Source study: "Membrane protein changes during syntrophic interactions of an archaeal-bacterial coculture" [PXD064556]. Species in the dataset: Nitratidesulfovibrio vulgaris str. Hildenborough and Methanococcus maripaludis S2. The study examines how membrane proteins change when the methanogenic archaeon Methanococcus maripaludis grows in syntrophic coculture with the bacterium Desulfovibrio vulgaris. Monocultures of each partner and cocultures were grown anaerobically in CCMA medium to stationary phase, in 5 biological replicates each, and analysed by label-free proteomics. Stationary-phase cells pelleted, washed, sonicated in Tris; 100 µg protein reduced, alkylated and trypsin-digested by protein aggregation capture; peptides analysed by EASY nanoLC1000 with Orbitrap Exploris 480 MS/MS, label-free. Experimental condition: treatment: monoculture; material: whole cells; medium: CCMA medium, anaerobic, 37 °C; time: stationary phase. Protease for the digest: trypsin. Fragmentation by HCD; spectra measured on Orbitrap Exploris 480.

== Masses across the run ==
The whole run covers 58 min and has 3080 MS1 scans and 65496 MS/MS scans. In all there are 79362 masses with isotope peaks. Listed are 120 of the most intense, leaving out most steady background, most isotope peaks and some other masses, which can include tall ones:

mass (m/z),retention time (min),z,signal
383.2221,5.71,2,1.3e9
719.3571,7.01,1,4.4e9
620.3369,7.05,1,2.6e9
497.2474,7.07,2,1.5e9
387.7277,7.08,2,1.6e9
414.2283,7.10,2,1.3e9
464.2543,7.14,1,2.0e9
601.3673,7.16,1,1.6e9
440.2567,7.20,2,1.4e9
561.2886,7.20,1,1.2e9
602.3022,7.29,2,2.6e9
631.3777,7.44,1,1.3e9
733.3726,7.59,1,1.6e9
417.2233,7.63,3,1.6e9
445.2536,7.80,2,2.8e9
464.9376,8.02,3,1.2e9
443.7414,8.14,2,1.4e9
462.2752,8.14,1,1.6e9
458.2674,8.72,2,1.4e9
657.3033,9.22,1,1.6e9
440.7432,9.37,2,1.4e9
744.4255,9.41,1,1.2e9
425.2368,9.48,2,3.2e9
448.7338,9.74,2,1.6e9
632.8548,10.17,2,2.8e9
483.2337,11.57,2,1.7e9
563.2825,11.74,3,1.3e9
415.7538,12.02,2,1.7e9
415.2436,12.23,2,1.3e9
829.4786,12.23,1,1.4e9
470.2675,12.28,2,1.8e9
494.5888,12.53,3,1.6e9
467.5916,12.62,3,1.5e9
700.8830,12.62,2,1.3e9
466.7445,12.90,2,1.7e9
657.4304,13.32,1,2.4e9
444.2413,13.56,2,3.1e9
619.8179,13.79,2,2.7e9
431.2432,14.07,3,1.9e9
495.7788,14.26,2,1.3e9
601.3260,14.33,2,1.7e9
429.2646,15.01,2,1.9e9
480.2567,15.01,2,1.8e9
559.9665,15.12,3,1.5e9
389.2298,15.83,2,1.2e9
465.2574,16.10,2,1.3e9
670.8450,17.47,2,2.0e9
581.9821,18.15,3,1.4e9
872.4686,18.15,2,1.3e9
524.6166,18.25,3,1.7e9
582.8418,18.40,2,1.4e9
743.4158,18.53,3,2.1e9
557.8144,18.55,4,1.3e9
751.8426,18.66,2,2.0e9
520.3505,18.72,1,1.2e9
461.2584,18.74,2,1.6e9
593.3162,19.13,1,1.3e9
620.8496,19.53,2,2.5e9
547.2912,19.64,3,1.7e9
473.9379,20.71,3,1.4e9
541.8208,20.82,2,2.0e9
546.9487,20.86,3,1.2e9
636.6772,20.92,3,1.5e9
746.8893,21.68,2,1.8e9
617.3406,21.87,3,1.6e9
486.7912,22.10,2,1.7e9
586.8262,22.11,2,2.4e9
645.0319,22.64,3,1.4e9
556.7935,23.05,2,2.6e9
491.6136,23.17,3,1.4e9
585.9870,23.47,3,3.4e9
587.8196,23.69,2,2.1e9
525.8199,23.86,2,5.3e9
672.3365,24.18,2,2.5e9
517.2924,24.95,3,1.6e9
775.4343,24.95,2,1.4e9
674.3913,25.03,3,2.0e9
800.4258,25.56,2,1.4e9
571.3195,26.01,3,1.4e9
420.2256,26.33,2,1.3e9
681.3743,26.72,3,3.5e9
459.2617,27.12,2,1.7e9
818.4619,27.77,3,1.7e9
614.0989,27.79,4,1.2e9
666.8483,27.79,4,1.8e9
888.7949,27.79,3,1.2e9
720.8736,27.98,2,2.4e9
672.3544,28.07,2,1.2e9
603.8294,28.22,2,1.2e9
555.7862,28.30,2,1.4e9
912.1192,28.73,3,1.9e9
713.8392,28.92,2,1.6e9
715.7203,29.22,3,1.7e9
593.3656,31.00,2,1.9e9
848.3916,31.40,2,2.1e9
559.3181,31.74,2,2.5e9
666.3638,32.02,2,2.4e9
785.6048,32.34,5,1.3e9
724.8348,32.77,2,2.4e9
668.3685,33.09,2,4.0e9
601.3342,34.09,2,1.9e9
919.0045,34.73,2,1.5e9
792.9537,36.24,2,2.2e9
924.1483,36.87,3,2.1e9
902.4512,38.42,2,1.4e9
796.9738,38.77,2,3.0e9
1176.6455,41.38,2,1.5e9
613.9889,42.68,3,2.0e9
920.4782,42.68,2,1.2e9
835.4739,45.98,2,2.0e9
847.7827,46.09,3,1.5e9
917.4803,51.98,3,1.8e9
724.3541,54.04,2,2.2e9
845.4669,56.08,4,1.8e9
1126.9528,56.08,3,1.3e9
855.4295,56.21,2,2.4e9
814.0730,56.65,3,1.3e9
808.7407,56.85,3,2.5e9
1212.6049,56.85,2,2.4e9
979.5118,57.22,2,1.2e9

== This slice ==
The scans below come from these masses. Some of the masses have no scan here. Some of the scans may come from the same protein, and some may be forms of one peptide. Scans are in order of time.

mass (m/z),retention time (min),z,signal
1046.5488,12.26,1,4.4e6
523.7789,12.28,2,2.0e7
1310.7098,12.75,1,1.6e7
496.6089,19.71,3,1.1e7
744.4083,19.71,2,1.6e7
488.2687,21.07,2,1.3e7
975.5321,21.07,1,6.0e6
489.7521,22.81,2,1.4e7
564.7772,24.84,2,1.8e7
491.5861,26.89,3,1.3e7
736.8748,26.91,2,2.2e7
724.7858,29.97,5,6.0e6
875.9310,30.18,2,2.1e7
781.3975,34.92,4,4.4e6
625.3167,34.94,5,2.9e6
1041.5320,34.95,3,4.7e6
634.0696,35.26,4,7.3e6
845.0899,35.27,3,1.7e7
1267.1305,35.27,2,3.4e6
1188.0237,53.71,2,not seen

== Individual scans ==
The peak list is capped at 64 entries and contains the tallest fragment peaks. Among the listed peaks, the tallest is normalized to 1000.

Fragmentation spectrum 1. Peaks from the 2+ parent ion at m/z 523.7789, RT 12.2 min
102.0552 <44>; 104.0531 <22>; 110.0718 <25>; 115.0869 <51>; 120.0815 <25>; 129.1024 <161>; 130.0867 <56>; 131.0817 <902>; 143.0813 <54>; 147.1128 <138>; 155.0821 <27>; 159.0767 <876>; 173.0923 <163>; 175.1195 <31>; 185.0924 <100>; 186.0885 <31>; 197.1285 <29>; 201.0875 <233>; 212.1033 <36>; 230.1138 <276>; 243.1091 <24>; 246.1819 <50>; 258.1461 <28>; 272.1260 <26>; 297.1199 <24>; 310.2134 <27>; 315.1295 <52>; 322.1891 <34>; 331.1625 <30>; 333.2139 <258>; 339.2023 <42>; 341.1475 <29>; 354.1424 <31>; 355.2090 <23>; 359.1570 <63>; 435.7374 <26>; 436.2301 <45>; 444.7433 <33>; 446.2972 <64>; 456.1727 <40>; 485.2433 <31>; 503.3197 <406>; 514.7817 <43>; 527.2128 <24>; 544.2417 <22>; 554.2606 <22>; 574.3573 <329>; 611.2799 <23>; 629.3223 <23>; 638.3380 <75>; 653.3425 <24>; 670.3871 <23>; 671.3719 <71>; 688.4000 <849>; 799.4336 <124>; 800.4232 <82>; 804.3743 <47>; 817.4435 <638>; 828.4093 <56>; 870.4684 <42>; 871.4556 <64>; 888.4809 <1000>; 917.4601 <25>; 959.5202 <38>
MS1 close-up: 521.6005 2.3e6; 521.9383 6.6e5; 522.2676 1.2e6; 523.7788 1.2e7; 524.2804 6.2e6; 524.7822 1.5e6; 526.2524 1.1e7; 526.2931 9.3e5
Candidate peptides: {"SAAENAGLSVK": "near certain, 99%"}
Source protein: 5-amino-6-(D-ribitylamino)uracil--L-tyrosine 4-hydroxyphenyl transferase 1 (cofH1, Q6M161)
What each peak is: Imm-E = 102.06; int. AA-CO = 115.09; y1-H2O = 129.10; y1-NH3 = 130.09; a2 = 131.08; int. AA = 143.08; y1 = 147.11; b2 = 159.08; int. AE-CO = 173.09; int. NA = 186.09; int. AE = 201.09; b3-H2O = 212.10; b3 = 230.11; int. NAG = 243.11; y2 = 246.18; int. GLS = 258.15; int. AAE = 272.13; int. AEN-H2O = 297.12; int. AEN = 315.13; a4 = 331.16; y3 = 333.21; b4-H2O = 341.15; b4 = 359.16; y9-H2O++ = 435.74; y9-NH3++ = 436.23; y9++ = 444.74; y4 = 446.30; b5-NH3 = 456.17; y5 = 503.32; b6-NH3 = 527.21; b6 = 544.24; y6 = 574.36; y7-H2O = 670.39; y7-NH3 = 671.37; y7 = 688.40; y8-H2O = 799.43; y8-NH3 = 800.42; y8 = 817.44; y9-H2O = 870.47; y9-NH3 = 871.46; y9 = 888.48; y10 = 959.52

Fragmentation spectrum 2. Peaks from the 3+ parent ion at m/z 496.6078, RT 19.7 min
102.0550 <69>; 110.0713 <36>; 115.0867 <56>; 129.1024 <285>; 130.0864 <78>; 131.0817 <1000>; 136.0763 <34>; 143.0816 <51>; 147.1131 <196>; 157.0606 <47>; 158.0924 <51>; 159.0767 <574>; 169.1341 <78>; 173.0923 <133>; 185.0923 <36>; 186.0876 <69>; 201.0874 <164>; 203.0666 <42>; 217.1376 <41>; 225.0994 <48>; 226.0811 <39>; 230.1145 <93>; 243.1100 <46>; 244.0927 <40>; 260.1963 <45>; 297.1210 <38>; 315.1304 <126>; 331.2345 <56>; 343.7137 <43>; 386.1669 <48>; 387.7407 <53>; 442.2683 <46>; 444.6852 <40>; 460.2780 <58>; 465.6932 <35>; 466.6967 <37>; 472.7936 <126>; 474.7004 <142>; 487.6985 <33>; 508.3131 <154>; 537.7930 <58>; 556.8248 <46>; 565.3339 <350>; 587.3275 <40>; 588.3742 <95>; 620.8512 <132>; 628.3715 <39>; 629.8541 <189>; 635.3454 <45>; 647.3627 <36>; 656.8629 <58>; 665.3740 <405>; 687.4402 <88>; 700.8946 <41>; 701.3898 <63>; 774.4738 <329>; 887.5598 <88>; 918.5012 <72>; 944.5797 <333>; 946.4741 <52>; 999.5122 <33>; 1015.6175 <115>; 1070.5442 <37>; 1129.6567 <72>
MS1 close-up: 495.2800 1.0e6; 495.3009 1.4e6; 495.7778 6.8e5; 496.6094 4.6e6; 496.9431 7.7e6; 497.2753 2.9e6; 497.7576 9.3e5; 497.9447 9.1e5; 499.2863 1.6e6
Relative to scan 1, this peptide measures about 441.26 Da heavier. Recurring here: that scan's b2, b3 and y1. Shifted by that mass: that scan's y2 to 687.44 (y6 here), y3 to 774.47 (y7 here), y4 to 887.56 (y8 here), y5 to 944.58 (y9 here), y6 to 1015.62 (y10 here).
Candidate peptides: {"SAAENAGLSVKEALK": "near certain, 99%"}
Source protein: 5-amino-6-(D-ribitylamino)uracil--L-tyrosine 4-hydroxyphenyl transferase 1 (cofH1, Q6M161)
What each peak is: Imm-E = 102.06; int. AA-CO = 115.09; y1-H2O = 129.10; y1-NH3 = 130.09; a2 = 131.08; int. AA = 143.08; y1 = 147.11; int. NA-CO = 158.09; b2 = 159.08; int. AE-CO = 173.09; int. NA = 186.09; int. AE = 201.09; int. EN-H2O = 226.08; b3 = 230.11; int. NAG = 243.11; int. EN = 244.09; y2 = 260.20; int. AEN-H2O = 297.12; int. AEN = 315.13; y3 = 331.23; int. AAEN = 386.17; y7++ = 387.74; y4-H2O = 442.27; y4 = 460.28; y9++ = 472.79; y10++ = 508.31; y11-NH3++ = 556.82; y11++ = 565.33; y5 = 588.37; y12-H2O++ = 620.85; y12++ = 629.85; y13-NH3++ = 656.86; y13++ = 665.37; y6 = 687.44; y14++ = 700.89; y14++ isotope = 701.39; y7 = 774.47; y8 = 887.56; y9 = 944.58; y10 = 1015.62; y11 = 1129.66

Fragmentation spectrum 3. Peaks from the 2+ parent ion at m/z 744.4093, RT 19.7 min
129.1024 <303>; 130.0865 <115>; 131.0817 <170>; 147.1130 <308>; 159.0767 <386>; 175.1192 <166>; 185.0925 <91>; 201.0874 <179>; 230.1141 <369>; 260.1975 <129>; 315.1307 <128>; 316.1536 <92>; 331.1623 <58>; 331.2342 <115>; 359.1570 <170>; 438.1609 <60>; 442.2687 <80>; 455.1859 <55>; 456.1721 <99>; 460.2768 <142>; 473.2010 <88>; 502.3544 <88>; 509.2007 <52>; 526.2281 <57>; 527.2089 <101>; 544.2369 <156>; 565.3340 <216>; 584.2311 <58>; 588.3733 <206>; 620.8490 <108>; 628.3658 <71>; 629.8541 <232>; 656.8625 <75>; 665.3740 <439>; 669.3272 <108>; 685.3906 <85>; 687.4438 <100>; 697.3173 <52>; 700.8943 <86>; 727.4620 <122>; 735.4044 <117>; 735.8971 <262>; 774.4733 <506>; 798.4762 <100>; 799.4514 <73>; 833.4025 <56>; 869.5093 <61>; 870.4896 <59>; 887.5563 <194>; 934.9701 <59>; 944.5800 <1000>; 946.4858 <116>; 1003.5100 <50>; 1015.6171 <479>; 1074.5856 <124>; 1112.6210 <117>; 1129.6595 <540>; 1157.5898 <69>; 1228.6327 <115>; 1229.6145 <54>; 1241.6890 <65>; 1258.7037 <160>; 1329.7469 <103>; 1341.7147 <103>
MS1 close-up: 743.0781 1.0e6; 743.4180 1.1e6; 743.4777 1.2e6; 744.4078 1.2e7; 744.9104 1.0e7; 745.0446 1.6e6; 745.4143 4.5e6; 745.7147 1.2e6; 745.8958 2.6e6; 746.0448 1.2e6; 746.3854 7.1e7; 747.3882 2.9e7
The same neutral mass as scan 2, in a different charge state and at about the same time. The peaks in common include that scan's y8, y9, y10, y11, y11++, y12++, y13++ and y14++.
Candidate peptides: {"SAAENAGLSVKEALK": "near certain, 99%"}
Source protein: 5-amino-6-(D-ribitylamino)uracil--L-tyrosine 4-hydroxyphenyl transferase 1 (cofH1, Q6M161)
What each peak is: y1-H2O = 129.10; y1-NH3 = 130.09; a2 = 131.08; y1 = 147.11; b2 = 159.08; int. AE = 201.09; b3 = 230.11; y2 = 260.20; int. AEN = 315.13; a4 = 331.16; y3 = 331.23; b4 = 359.16; y4-H2O = 442.27; b5-H2O = 455.19; b5-NH3 = 456.17; y4 = 460.28; b5 = 473.20; b6-H2O = 526.23; b6-NH3 = 527.21; b6 = 544.24; y11++ = 565.33; b7-NH3 = 584.23; y5 = 588.37; y12-H2O++ = 620.85; y12++ = 629.85; y13-NH3++ = 656.86; y13++ = 665.37; y6 = 687.44; b8-NH3 = 697.32; y14++ = 700.89; precursor-H2O++ = 735.40; precursor-NH3++ = 735.90; y7 = 774.47; y8 = 887.56; y9 = 944.58; y10 = 1015.62; y11 = 1129.66; b12 = 1157.59; y12 = 1258.70; y13 = 1329.75; b14 = 1341.71
Likely also present: SDIVKLDNTINEK, charge 2, m/z 744.90; its peaks: b3 = 316.15; y7 = 833.40; y8 = 946.49; y9 = 1074.59

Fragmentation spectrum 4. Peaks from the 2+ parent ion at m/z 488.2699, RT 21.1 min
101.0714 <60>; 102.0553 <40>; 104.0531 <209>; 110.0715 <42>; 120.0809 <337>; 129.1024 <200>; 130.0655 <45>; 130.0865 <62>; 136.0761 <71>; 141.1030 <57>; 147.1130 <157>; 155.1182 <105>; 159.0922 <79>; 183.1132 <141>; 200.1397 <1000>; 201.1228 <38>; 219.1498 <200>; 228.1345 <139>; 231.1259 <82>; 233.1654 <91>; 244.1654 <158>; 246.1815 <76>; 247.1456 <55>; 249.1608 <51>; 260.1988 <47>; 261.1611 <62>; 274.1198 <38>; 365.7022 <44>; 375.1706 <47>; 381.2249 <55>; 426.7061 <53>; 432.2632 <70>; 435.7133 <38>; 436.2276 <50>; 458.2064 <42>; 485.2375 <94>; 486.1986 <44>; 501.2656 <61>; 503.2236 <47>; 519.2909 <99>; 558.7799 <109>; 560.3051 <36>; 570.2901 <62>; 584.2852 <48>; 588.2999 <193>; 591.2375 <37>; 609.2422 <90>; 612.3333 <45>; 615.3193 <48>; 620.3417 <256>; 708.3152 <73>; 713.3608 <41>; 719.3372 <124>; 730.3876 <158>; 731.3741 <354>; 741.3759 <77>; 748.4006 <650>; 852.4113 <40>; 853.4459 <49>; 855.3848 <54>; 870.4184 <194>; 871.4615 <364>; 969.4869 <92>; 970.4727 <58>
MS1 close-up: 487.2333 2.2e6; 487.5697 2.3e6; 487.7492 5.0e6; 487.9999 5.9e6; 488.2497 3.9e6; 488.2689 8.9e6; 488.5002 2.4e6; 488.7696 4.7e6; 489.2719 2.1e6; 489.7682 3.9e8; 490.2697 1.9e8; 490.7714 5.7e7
Candidate peptides: {"NIQTSWVK": "near certain, 98%"}
Source protein: 5-amino-6-(D-ribitylamino)uracil--L-tyrosine 4-hydroxyphenyl transferase 1 (cofH1, Q6M161) (or a close relative)
What each peak is: Imm-Q = 101.07; y1-H2O = 129.10; y1-NH3 = 130.09; y1 = 147.11; Imm-W = 159.09; a2 = 200.14; b2 = 228.13; y2 = 246.18; int. SW = 274.12; y6-H2O++ = 365.70; y3 = 432.26; int. QTSW = 503.22; y4 = 519.29; y5 = 620.34; y6-H2O = 730.39; y6-NH3 = 731.37; y6 = 748.40

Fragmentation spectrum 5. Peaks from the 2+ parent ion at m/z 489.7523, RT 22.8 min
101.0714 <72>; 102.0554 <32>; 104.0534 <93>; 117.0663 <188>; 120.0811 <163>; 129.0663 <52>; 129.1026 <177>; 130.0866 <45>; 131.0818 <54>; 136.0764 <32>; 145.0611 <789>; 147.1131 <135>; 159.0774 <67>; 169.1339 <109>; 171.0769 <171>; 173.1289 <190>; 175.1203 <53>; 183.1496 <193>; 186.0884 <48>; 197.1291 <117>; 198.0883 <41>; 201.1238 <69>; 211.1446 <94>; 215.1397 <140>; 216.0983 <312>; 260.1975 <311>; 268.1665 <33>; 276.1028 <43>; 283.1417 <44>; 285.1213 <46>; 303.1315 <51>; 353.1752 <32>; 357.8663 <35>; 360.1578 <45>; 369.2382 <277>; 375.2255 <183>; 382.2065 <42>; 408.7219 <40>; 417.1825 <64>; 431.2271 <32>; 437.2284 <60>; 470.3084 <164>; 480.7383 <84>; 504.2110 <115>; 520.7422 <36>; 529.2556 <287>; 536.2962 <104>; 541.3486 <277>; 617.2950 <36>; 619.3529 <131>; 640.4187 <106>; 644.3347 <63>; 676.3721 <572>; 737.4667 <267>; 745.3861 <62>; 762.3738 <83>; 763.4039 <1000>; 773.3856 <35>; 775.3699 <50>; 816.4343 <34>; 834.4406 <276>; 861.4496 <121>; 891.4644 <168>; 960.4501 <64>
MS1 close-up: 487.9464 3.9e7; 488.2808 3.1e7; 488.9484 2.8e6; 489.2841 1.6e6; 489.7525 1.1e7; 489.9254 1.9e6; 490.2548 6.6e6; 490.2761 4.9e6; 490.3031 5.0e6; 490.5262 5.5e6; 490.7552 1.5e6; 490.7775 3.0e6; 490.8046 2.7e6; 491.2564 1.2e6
Candidate peptides: {"SGASGMLDLK": "near certain, 99%"}
Source protein: 5-amino-6-(D-ribitylamino)uracil--L-tyrosine 4-hydroxyphenyl transferase 1 (cofH1, Q6M161) (or a close relative)
What each peak is: int. GA-CO = 101.07; Imm-M = 104.05; a2 = 117.07; int. GA = 129.07; y1-H2O = 129.10; y1-NH3 = 130.09; int. AS-CO = 131.08; b2 = 145.06; y1 = 147.11; int. AS = 159.08; b3-H2O = 198.09; b3 = 216.10; y2 = 260.20; int. SGM = 276.10; b4-H2O = 285.12; b4 = 303.13; int. MLD = 360.16; y3 = 375.23; y7++ = 382.21; y8-H2O++ = 408.72; int. GMLD = 417.18; y9-H2O++ = 437.23; y5 = 619.35; y6 = 676.37; y7 = 763.40; y8-H2O = 816.43; y8 = 834.44; y9 = 891.46

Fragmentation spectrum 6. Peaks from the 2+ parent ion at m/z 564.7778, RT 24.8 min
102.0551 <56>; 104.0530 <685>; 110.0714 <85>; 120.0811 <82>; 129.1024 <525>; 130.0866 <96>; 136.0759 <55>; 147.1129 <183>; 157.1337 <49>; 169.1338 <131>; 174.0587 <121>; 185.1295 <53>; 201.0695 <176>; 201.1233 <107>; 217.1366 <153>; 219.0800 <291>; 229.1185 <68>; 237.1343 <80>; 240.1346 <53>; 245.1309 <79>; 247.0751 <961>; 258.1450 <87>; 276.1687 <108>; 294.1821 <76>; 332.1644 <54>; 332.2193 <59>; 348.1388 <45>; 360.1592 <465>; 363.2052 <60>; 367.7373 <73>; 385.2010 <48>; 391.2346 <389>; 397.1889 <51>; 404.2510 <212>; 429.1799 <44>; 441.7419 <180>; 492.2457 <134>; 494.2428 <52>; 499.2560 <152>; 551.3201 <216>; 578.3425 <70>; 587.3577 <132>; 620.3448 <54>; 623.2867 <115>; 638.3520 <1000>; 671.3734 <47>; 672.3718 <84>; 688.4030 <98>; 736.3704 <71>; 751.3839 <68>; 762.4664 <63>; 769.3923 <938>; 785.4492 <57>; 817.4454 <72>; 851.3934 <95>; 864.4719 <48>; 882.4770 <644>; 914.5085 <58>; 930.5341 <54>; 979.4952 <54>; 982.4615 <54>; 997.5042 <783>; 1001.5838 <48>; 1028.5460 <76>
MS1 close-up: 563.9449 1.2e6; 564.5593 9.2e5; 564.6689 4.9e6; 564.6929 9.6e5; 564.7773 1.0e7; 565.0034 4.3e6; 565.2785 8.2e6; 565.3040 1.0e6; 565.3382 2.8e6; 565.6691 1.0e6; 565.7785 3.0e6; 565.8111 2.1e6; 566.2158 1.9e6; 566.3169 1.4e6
Candidate peptides: {"MDLMSFKEK": "near certain, 99%"}
Source protein: 5-amino-6-(D-ribitylamino)uracil--L-tyrosine 4-hydroxyphenyl transferase 1 (cofH1, Q6M161)
What each peak is: Imm-E = 102.06; Imm-M = 104.05; Imm-F = 120.08; y1-H2O = 129.10; y1-NH3 = 130.09; y1 = 147.11; int. DL-CO = 201.12; int. LM-CO = 217.14; a2 = 219.08; int. DL = 229.12; int. LM = 245.13; b2 = 247.08; y2-H2O = 258.15; int. FK = 276.17; a3 = 332.16; b3 = 360.16; int. SFK = 363.21; y6++ = 385.20; y3 = 404.25; y7++ = 441.74; int. SFKE = 492.25; int. MSFK = 494.24; y8++ = 499.26; y4 = 551.32; y5-H2O = 620.34; y5 = 638.35; y6-H2O = 751.38; y6 = 769.39; y7-H2O = 864.47; y7 = 882.48; y8-H2O = 979.50; y8 = 997.50

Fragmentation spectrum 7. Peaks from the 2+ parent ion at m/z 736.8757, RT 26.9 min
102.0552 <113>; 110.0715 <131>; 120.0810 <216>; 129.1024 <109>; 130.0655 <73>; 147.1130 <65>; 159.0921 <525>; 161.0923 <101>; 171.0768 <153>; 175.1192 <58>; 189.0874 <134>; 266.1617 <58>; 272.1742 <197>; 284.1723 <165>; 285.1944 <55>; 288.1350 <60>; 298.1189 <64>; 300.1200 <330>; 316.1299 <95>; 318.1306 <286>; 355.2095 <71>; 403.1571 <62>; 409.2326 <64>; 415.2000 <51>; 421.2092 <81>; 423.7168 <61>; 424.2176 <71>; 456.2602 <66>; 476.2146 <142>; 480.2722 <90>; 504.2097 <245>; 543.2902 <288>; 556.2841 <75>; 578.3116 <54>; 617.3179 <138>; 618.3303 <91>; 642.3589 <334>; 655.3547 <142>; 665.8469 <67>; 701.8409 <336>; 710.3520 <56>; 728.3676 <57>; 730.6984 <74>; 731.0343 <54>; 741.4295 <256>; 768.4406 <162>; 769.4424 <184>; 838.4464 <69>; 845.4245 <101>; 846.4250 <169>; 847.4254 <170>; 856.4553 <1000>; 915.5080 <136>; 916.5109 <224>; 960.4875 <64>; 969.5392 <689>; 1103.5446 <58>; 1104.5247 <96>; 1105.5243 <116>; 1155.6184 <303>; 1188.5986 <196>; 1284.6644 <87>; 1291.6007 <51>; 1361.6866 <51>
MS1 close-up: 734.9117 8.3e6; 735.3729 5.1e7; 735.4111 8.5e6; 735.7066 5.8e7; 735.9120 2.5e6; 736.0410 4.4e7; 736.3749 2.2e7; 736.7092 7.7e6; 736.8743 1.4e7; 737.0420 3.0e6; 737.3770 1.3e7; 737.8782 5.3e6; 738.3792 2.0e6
Candidate peptides: {"TSEWIDVVSTAHK": "near certain, 99%"}
Source protein: 5-amino-6-(D-ribitylamino)uracil--L-tyrosine 4-hydroxyphenyl transferase 1 (cofH1, Q6M161)
What each peak is: Imm-E = 102.06; Imm-H = 110.07; y1-H2O = 129.10; y1 = 147.11; Imm-W = 159.09; a2 = 161.09; b2-H2O = 171.08; b2 = 189.09; y2-H2O = 266.16; y2 = 284.17; int. EW-CO = 288.14; int. EW-H2O = 298.12; b3-H2O = 300.12; int. EW = 316.13; b3 = 318.13; y3 = 355.21; int. WID = 415.20; y4 = 456.26; a4 = 476.21; b4 = 504.21; y5 = 543.29; y10++ = 578.31; y6 = 642.36; precursor-NH3++ = 728.37; y7 = 741.43; y8-H2O = 838.45; y8 = 856.46; y9 = 969.54; y10 = 1155.62; y11 = 1284.66
Likely also present: NRADVVLFWGSNPMHAHPR, charge 3, m/z 735.37; its peaks: y1 = 175.12; y2 = 272.17; y3 = 409.23; y4 = 480.27; b5 = 556.28; b6 = 655.35; b7 = 768.44; y7 = 845.42; b8 = 915.51

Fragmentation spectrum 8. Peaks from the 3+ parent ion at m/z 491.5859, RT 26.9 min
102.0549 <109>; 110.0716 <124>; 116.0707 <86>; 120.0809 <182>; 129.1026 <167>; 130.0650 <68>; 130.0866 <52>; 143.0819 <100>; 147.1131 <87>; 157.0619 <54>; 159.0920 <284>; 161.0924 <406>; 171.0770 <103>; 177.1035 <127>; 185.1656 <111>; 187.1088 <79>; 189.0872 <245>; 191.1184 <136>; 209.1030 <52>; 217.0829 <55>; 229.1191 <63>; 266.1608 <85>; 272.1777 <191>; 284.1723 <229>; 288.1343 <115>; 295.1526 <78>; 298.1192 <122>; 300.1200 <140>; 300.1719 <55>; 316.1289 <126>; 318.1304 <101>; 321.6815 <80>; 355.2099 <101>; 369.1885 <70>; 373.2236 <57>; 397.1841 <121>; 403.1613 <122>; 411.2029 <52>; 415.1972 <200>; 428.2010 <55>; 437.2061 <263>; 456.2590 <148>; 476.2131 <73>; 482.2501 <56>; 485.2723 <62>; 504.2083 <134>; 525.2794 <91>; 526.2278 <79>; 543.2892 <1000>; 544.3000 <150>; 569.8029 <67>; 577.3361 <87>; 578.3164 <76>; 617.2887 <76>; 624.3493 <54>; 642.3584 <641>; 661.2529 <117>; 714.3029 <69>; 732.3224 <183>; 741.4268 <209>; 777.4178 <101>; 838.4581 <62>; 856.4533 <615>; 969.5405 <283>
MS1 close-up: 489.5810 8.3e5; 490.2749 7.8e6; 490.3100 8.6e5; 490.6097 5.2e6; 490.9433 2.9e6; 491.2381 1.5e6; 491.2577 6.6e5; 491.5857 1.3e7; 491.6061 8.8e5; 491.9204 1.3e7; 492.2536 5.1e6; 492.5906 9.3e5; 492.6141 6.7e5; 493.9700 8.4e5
The same neutral mass as scan 7, in a different charge state and at about the same time. Recurring here: that scan's y3, y4, y5, y6, y7, y8, y9 and y10++.
Candidate peptides: {"TSEWIDVVSTAHK": "near certain, 99%"}
Source protein: 5-amino-6-(D-ribitylamino)uracil--L-tyrosine 4-hydroxyphenyl transferase 1 (cofH1, Q6M161)
What each peak is: Imm-E = 102.05; Imm-H = 110.07; y1-H2O = 129.10; y1-NH3 = 130.09; y1 = 147.11; Imm-W = 159.09; a2 = 161.09; b2-H2O = 171.08; int. VS = 187.11; b2 = 189.09; int. AH = 209.10; int. SE = 217.08; int. ID = 229.12; y2-H2O = 266.16; int. WI-CO = 272.18; y2 = 284.17; int. EW-CO = 288.13; int. EW-H2O = 298.12; b3-H2O = 300.12; int. WI = 300.17; int. EW = 316.13; b3 = 318.13; y6++ = 321.68; y3 = 355.21; int. STAH = 397.18; int. SEW = 403.16; int. WID = 415.20; y4 = 456.26; a4 = 476.21; y9++ = 485.27; b4 = 504.21; y5-H2O = 525.28; y5 = 543.29; y10-NH3++ = 569.80; y10++ = 578.32; b5 = 617.29; y6-H2O = 624.35; y6 = 642.36; b6 = 732.32; y7 = 741.43; y8 = 856.45; y9 = 969.54

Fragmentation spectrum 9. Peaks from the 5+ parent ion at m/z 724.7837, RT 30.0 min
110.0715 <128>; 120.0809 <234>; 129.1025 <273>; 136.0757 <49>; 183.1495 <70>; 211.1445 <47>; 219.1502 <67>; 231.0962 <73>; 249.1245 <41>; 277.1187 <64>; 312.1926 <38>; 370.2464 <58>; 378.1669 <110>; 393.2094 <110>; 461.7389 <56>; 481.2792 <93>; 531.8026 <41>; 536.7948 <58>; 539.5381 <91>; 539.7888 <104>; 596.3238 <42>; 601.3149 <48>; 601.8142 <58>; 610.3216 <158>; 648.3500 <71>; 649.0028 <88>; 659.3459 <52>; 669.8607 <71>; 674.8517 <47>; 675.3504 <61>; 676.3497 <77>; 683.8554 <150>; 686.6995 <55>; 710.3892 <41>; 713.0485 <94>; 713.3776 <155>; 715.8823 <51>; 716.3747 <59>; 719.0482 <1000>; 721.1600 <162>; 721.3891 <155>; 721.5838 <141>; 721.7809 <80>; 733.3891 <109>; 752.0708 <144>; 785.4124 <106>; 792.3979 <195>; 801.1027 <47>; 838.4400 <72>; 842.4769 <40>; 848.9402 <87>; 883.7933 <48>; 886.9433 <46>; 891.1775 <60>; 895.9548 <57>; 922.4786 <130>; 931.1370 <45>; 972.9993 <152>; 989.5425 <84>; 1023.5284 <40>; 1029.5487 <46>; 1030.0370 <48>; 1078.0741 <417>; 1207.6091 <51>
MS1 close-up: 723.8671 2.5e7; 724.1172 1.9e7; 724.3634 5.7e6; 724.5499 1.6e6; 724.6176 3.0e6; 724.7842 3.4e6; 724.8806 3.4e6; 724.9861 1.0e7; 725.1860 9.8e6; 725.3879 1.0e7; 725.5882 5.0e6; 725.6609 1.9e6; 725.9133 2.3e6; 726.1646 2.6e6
Candidate peptides: {"KIQKETGGFTEFVPLTFLHENAPLHHMDRVK": "very likely, 90%"}
Source protein: 5-amino-6-(D-ribitylamino)uracil--L-tyrosine 4-hydroxyphenyl transferase 1 (cofH1, Q6M161)
What each peak is: Imm-H = 110.07; Imm-F = 120.08; y1-H2O = 129.10; int. PL-CO = 183.15; int. PL = 211.14; int. ET = 231.10; int. FT = 249.12; int. EF = 277.12; int. PLT = 312.19; b3 = 370.25; int. FTE = 378.17; y6++ = 393.21; y7++ = 461.74; b10-H2O++ = 536.79; b11-H2O++ = 601.31; b11-NH3++ = 601.81; b11++ = 610.32; y5 = 648.35; y16+++ = 649.00; y11++ = 659.35; b12-H2O++ = 674.85; b12-H2O++ isotope = 675.35; b12++ = 683.86; y17+++ = 686.70; y18+++ = 719.05; b13++ = 733.39; y19+++ = 752.07; y6 = 785.41; y13++ = 792.40; y20+++ = 801.10; b8 = 842.48; y14++ = 848.94; y7 = 922.48; y16++ = 973.00; b9 = 989.54; y17++ = 1029.55; y18++ = 1078.07

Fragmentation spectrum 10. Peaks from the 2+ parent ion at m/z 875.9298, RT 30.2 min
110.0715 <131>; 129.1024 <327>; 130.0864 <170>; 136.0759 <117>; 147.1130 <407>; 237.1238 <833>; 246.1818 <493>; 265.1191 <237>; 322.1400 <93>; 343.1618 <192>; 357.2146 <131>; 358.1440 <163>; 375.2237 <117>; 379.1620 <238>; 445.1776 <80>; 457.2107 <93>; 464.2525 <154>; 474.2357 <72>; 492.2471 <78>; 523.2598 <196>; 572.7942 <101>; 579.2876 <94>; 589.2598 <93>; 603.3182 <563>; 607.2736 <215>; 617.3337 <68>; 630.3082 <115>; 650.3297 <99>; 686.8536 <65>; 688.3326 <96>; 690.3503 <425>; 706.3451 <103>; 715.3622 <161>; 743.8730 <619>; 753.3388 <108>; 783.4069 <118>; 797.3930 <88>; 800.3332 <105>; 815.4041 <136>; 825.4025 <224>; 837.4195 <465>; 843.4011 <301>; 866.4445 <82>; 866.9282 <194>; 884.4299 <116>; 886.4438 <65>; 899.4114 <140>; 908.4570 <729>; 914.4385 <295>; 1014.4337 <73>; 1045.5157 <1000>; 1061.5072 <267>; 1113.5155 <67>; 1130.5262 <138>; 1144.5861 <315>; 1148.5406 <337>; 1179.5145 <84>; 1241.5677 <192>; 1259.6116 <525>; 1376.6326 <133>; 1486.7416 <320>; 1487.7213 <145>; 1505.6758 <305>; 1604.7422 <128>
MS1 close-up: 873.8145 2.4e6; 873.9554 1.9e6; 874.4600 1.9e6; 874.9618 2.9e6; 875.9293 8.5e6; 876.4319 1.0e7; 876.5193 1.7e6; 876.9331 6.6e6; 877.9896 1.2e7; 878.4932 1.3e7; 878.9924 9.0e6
Candidate peptides: {"TYGGIDVHAFSPMEVK": "near certain, 99%"}
Source protein: 5-amino-6-(D-ribitylamino)uracil--L-tyrosine 4-hydroxyphenyl transferase 1 (cofH1, Q6M161)
What each peak is: Imm-H = 110.07; y1-H2O = 129.10; y1-NH3 = 130.09; Imm-Y = 136.08; y1 = 147.11; a2 = 237.12; y2 = 246.18; b2 = 265.12; b3 = 322.14; int. GGID = 343.16; y3-H2O = 357.21; int. PME = 358.14; y3 = 375.22; b4 = 379.16; int. SPME = 445.18; int. PMEV = 457.21; a5 = 464.25; b5-H2O = 474.24; b5 = 492.25; y9++ = 523.26; y10++ = 572.79; b6-H2O = 589.26; y5 = 603.32; b6 = 607.27; y11++ = 630.31; y12++ = 686.85; b7-H2O = 688.33; y6 = 690.35; b7 = 706.35; y13++ = 715.36; y14++ = 743.87; b14++ = 753.34; a8 = 815.40; y15++ = 825.40; y7 = 837.42; b8 = 843.40; precursor-H2O++ = 866.93; a9 = 886.44; y8 = 908.46; b9 = 914.44; y9 = 1045.52; b10 = 1061.51; b11-H2O = 1130.53; y10 = 1144.59; b11 = 1148.54; y11 = 1259.61; b13 = 1376.63; y14 = 1486.74; b14 = 1505.68; b15 = 1604.74

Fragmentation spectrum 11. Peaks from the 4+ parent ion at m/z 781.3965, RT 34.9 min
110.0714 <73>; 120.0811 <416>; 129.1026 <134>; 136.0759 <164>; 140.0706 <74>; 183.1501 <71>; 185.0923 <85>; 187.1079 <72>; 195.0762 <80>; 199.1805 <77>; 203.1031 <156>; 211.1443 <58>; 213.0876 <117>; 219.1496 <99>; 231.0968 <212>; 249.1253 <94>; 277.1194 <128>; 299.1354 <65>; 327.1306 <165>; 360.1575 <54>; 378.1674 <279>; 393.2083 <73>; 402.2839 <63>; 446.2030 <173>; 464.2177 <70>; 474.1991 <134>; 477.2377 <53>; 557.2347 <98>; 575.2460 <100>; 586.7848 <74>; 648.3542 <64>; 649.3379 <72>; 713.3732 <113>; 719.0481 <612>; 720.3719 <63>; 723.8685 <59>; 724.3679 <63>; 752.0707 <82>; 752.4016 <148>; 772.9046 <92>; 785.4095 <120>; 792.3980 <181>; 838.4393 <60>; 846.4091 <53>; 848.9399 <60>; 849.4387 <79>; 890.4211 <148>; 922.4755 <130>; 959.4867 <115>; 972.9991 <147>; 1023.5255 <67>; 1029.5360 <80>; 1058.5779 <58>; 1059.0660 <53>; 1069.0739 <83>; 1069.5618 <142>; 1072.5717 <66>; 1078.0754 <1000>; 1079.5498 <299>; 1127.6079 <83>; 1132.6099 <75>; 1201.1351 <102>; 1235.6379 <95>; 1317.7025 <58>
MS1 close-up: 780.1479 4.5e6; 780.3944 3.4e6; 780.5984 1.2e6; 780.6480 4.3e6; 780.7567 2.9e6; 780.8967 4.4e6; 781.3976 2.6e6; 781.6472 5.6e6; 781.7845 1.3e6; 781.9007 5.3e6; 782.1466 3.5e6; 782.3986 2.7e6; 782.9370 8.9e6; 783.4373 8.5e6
Compared with scan 9, this peptide measures about 497.33 Da lighter. Shared peaks include scan 9's y7, y13++, y14++, y16++, y17++, y18++, y18+++ and y19+++.
Candidate peptides: {"ETGGFTEFVPLTFLHENAPLHHMDRVK": "near certain, 99%"}
Source protein: 5-amino-6-(D-ribitylamino)uracil--L-tyrosine 4-hydroxyphenyl transferase 1 (cofH1, Q6M161)
What each peak is: Imm-H = 110.07; Imm-F = 120.08; y1-H2O = 129.10; int. PL-CO = 183.15; a2 = 203.10; int. PL = 211.14; b2-H2O = 213.09; b2 = 231.10; int. FT = 249.13; int. EF = 277.12; b4-H2O = 327.13; int. FTE-H2O = 360.16; int. FTE = 378.17; y6++ = 393.21; y3 = 402.28; b5-H2O = 474.20; int. TEFV = 477.24; b6-H2O = 575.25; y5 = 648.35; y18+++ = 719.05; y12++ = 723.87; y12++ isotope = 724.37; y19+++ = 752.07; y19+++ isotope = 752.40; y6 = 785.41; y13++ = 792.40; y14++ = 848.94; y14++ isotope = 849.44; y7 = 922.48; y16++ = 973.00; y17++ = 1029.54; y18-H2O++ = 1069.07; y18-NH3++ = 1069.56; y18++ = 1078.08; y19++ = 1127.61; y9 = 1132.61; y20++ = 1201.14; y11 = 1317.70
Likely also present: GGNVYIIIDENMPK, charge 2, m/z 781.90; its peaks: y7 = 846.41; y8 = 959.49; y9 = 1072.57; y10 = 1235.64

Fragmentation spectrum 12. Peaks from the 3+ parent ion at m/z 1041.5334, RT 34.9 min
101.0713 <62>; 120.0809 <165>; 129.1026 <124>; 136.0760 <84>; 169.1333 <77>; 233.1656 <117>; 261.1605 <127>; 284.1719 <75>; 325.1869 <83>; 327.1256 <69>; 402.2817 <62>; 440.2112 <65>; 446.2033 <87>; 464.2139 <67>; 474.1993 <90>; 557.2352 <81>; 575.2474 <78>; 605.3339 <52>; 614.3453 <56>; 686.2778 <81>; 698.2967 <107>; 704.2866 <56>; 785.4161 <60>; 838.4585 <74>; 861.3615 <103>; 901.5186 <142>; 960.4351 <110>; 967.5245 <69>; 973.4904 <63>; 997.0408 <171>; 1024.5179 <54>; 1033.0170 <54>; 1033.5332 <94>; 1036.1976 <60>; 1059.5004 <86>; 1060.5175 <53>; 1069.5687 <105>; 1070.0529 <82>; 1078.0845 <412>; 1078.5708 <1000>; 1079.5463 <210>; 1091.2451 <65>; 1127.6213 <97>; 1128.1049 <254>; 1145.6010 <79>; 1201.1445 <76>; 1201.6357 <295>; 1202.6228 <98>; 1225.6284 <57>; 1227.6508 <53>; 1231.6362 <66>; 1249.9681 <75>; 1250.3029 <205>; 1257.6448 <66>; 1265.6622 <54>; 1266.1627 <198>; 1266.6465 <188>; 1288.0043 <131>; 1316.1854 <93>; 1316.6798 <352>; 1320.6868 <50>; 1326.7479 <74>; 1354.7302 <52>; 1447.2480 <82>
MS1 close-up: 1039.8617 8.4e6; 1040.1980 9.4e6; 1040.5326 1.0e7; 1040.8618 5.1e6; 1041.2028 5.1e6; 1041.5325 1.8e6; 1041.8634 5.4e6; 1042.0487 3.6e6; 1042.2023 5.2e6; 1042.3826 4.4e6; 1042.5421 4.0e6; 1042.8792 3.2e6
The same neutral mass as scan 11, in a different charge state and at about the same time. The peaks in common include scan 11's y3, y6, y18++, y19++ and y20++.
Candidate peptides: {"ETGGFTEFVPLTFLHENAPLHHMDRVK": "very likely, 90%"}
Source protein: 5-amino-6-(D-ribitylamino)uracil--L-tyrosine 4-hydroxyphenyl transferase 1 (cofH1, Q6M161)
What each peak is: Imm-F = 120.08; y1-H2O = 129.10; b4-H2O = 327.13; y3 = 402.28; b5-H2O = 474.20; b6-H2O = 575.25; b7-H2O = 704.29; y6 = 785.42; y18-NH3++ = 1069.57; y18++ = 1078.08; y19++ = 1127.62; y20++ = 1201.14; y21++ = 1265.66; y22++ = 1316.19

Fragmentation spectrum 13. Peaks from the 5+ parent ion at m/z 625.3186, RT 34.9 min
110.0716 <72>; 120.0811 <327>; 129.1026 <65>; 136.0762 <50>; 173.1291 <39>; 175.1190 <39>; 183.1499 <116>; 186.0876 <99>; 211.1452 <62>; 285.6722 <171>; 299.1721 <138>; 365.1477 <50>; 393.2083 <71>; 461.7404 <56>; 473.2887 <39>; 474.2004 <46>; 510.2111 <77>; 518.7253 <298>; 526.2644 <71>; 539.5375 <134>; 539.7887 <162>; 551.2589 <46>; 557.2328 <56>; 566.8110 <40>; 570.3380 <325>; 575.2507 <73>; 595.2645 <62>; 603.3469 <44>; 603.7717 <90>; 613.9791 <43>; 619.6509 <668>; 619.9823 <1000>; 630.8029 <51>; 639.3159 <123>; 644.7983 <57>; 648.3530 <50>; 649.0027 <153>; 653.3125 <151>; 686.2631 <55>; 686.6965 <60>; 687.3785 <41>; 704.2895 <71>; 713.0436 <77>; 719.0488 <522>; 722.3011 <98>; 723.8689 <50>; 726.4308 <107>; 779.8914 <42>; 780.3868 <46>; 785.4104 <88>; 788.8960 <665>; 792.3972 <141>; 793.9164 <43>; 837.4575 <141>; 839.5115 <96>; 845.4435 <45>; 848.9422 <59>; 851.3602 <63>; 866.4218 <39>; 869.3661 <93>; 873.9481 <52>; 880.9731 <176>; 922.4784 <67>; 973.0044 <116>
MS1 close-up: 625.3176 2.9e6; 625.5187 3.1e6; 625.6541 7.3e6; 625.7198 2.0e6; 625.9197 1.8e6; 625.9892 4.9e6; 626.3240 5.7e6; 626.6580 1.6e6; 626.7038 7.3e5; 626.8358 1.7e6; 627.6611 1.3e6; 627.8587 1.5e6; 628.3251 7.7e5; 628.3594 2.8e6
The same neutral mass as scan 11, in a different charge state and at about the same time. Shared peaks include that scan's y6, y6++, y7, y12++, y13++, y14++, y16++ and y18+++.
Candidate peptides: {"ETGGFTEFVPLTFLHENAPLHHMDRVK": "very likely, 90%"}
Source protein: 5-amino-6-(D-ribitylamino)uracil--L-tyrosine 4-hydroxyphenyl transferase 1 (cofH1, Q6M161)
What each peak is: Imm-H = 110.07; Imm-F = 120.08; y1-H2O = 129.10; y6++ = 393.21; y7++ = 461.74; b5-H2O = 474.20; y9++ = 566.81; b6-H2O = 575.25; y5 = 648.35; y16+++ = 649.00; y17+++ = 686.70; b7-H2O = 704.29; y18+++ = 719.05; b7 = 722.30; y12++ = 723.87; y6 = 785.41; y13++ = 792.40; y14++ = 848.94; b8-H2O = 851.36; b8 = 869.37; y7 = 922.48; y16++ = 973.00

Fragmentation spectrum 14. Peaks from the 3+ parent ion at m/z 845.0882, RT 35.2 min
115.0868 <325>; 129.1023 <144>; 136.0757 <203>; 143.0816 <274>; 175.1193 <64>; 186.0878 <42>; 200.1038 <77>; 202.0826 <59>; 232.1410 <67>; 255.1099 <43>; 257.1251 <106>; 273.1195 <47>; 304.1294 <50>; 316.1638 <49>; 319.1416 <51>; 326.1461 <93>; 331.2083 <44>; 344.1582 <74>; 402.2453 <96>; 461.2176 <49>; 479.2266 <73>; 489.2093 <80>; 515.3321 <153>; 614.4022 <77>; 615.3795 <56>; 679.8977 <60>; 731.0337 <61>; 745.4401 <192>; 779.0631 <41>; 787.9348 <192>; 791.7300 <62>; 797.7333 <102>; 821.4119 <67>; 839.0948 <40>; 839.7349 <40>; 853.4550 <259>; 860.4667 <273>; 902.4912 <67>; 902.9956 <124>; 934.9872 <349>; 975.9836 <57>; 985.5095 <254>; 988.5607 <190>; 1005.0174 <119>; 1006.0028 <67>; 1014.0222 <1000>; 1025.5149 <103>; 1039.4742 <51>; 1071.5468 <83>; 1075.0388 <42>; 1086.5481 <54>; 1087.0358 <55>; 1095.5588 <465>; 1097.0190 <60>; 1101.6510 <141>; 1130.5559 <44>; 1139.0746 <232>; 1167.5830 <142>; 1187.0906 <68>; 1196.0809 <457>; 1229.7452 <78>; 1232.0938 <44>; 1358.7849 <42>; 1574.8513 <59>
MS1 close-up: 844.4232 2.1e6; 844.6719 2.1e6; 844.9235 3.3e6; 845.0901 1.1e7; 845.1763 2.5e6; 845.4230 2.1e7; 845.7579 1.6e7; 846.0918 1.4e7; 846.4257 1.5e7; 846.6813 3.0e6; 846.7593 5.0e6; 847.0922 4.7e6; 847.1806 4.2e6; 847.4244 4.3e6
Candidate peptides: {"AAGGSYGTYMSEEKLKDMVLAVGR": "near certain, 99%"}
Source protein: 5-amino-6-(D-ribitylamino)uracil--L-tyrosine 4-hydroxyphenyl transferase 1 (cofH1, Q6M161)
What each peak is: a2 = 115.09; Imm-Y = 136.08; b2 = 143.08; y1 = 175.12; int. AGG = 186.09; b3 = 200.10; int. GGS = 202.08; y2 = 232.14; b4 = 257.13; int. AGGS = 273.12; a5 = 316.16; b5-H2O = 326.15; y3 = 331.21; b5 = 344.16; y4 = 402.25; b6-H2O = 489.21; y5 = 515.33; y6 = 614.40; y11++ = 615.38; y12++ = 679.90; y7 = 745.44; y14++ = 787.93; y22+++ = 797.73; y23+++ = 821.41; precursor-H2O+++ = 839.09; y15++ = 853.46; y8 = 860.47; y16++ = 934.99; y17++ = 985.51; y9 = 988.56; y18-H2O++ = 1005.02; y18++ = 1014.02; y19-H2O++ = 1086.55; y19-NH3++ = 1087.04; y19++ = 1095.56; y10 = 1101.65; y20-NH3++ = 1130.56; y20++ = 1139.07; y21++ = 1167.58; y22-H2O++ = 1187.09; y22++ = 1196.08; y11 = 1229.75; y12 = 1358.78; y14 = 1574.85

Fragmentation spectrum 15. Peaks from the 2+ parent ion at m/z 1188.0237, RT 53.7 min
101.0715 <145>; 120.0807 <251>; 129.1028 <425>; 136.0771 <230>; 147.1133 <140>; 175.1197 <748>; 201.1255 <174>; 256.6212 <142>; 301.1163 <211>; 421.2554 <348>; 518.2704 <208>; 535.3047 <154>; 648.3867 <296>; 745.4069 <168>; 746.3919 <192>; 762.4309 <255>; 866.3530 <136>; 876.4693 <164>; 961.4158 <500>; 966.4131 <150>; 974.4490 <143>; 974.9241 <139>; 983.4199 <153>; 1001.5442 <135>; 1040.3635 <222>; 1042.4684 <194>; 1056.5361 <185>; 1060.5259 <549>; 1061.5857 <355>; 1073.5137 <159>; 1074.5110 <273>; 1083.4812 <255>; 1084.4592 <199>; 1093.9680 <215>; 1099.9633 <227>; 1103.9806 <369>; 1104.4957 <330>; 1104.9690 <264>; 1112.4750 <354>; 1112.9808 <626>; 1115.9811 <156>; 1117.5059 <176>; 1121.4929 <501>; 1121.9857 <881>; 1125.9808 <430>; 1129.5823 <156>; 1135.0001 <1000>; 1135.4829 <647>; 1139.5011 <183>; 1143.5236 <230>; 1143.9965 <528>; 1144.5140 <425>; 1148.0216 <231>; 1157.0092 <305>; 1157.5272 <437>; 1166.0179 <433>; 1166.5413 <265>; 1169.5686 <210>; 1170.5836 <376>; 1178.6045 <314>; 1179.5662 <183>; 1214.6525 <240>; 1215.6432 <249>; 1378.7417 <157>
Candidate peptides: unidentified

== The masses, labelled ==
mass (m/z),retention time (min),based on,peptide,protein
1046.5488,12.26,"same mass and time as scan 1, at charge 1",SAAENAGLSVK,cofH1
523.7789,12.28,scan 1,SAAENAGLSVK,cofH1
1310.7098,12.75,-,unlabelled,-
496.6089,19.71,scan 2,SAAENAGLSVKEALK,cofH1
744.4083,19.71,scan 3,SAAENAGLSVKEALK,cofH1
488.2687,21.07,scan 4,NIQTSWVK,cofH1 (or a close relative)
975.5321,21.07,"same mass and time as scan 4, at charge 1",NIQTSWVK,cofH1 (or a close relative)
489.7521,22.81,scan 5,SGASGMLDLK,cofH1 (or a close relative)
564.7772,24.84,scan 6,MDLMSFKEK,cofH1
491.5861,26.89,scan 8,TSEWIDVVSTAHK,cofH1
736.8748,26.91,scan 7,TSEWIDVVSTAHK,cofH1
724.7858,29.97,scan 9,KIQKETGGFTEFVPLTFLHENAPLHHMDRVK,cofH1
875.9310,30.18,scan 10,TYGGIDVHAFSPMEVK,cofH1
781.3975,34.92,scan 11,ETGGFTEFVPLTFLHENAPLHHMDRVK,cofH1
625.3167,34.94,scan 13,ETGGFTEFVPLTFLHENAPLHHMDRVK,cofH1
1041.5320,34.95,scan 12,ETGGFTEFVPLTFLHENAPLHHMDRVK,cofH1
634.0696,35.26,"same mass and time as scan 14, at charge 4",AAGGSYGTYMSEEKLKDMVLAVGR,cofH1
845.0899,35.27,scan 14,AAGGSYGTYMSEEKLKDMVLAVGR,cofH1
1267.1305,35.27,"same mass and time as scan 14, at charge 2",AAGGSYGTYMSEEKLKDMVLAVGR,cofH1
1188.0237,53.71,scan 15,unlabelled,-

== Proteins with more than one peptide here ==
- Scans 1, 2, 3, 4, 5, 6, 7, 8, 9, 10, 11, 12, 13 and 14: 10 peptides of 5-amino-6-(D-ribitylamino)uracil--L-tyrosine 4-hydroxyphenyl transferase 1 (cofH1, Q6M161). These scans cover residues 1-9, 128-158, 191-203, 232-272, 287-294 and 323-346 of its 359 residues. 2 of the peptides could also come from a close relative.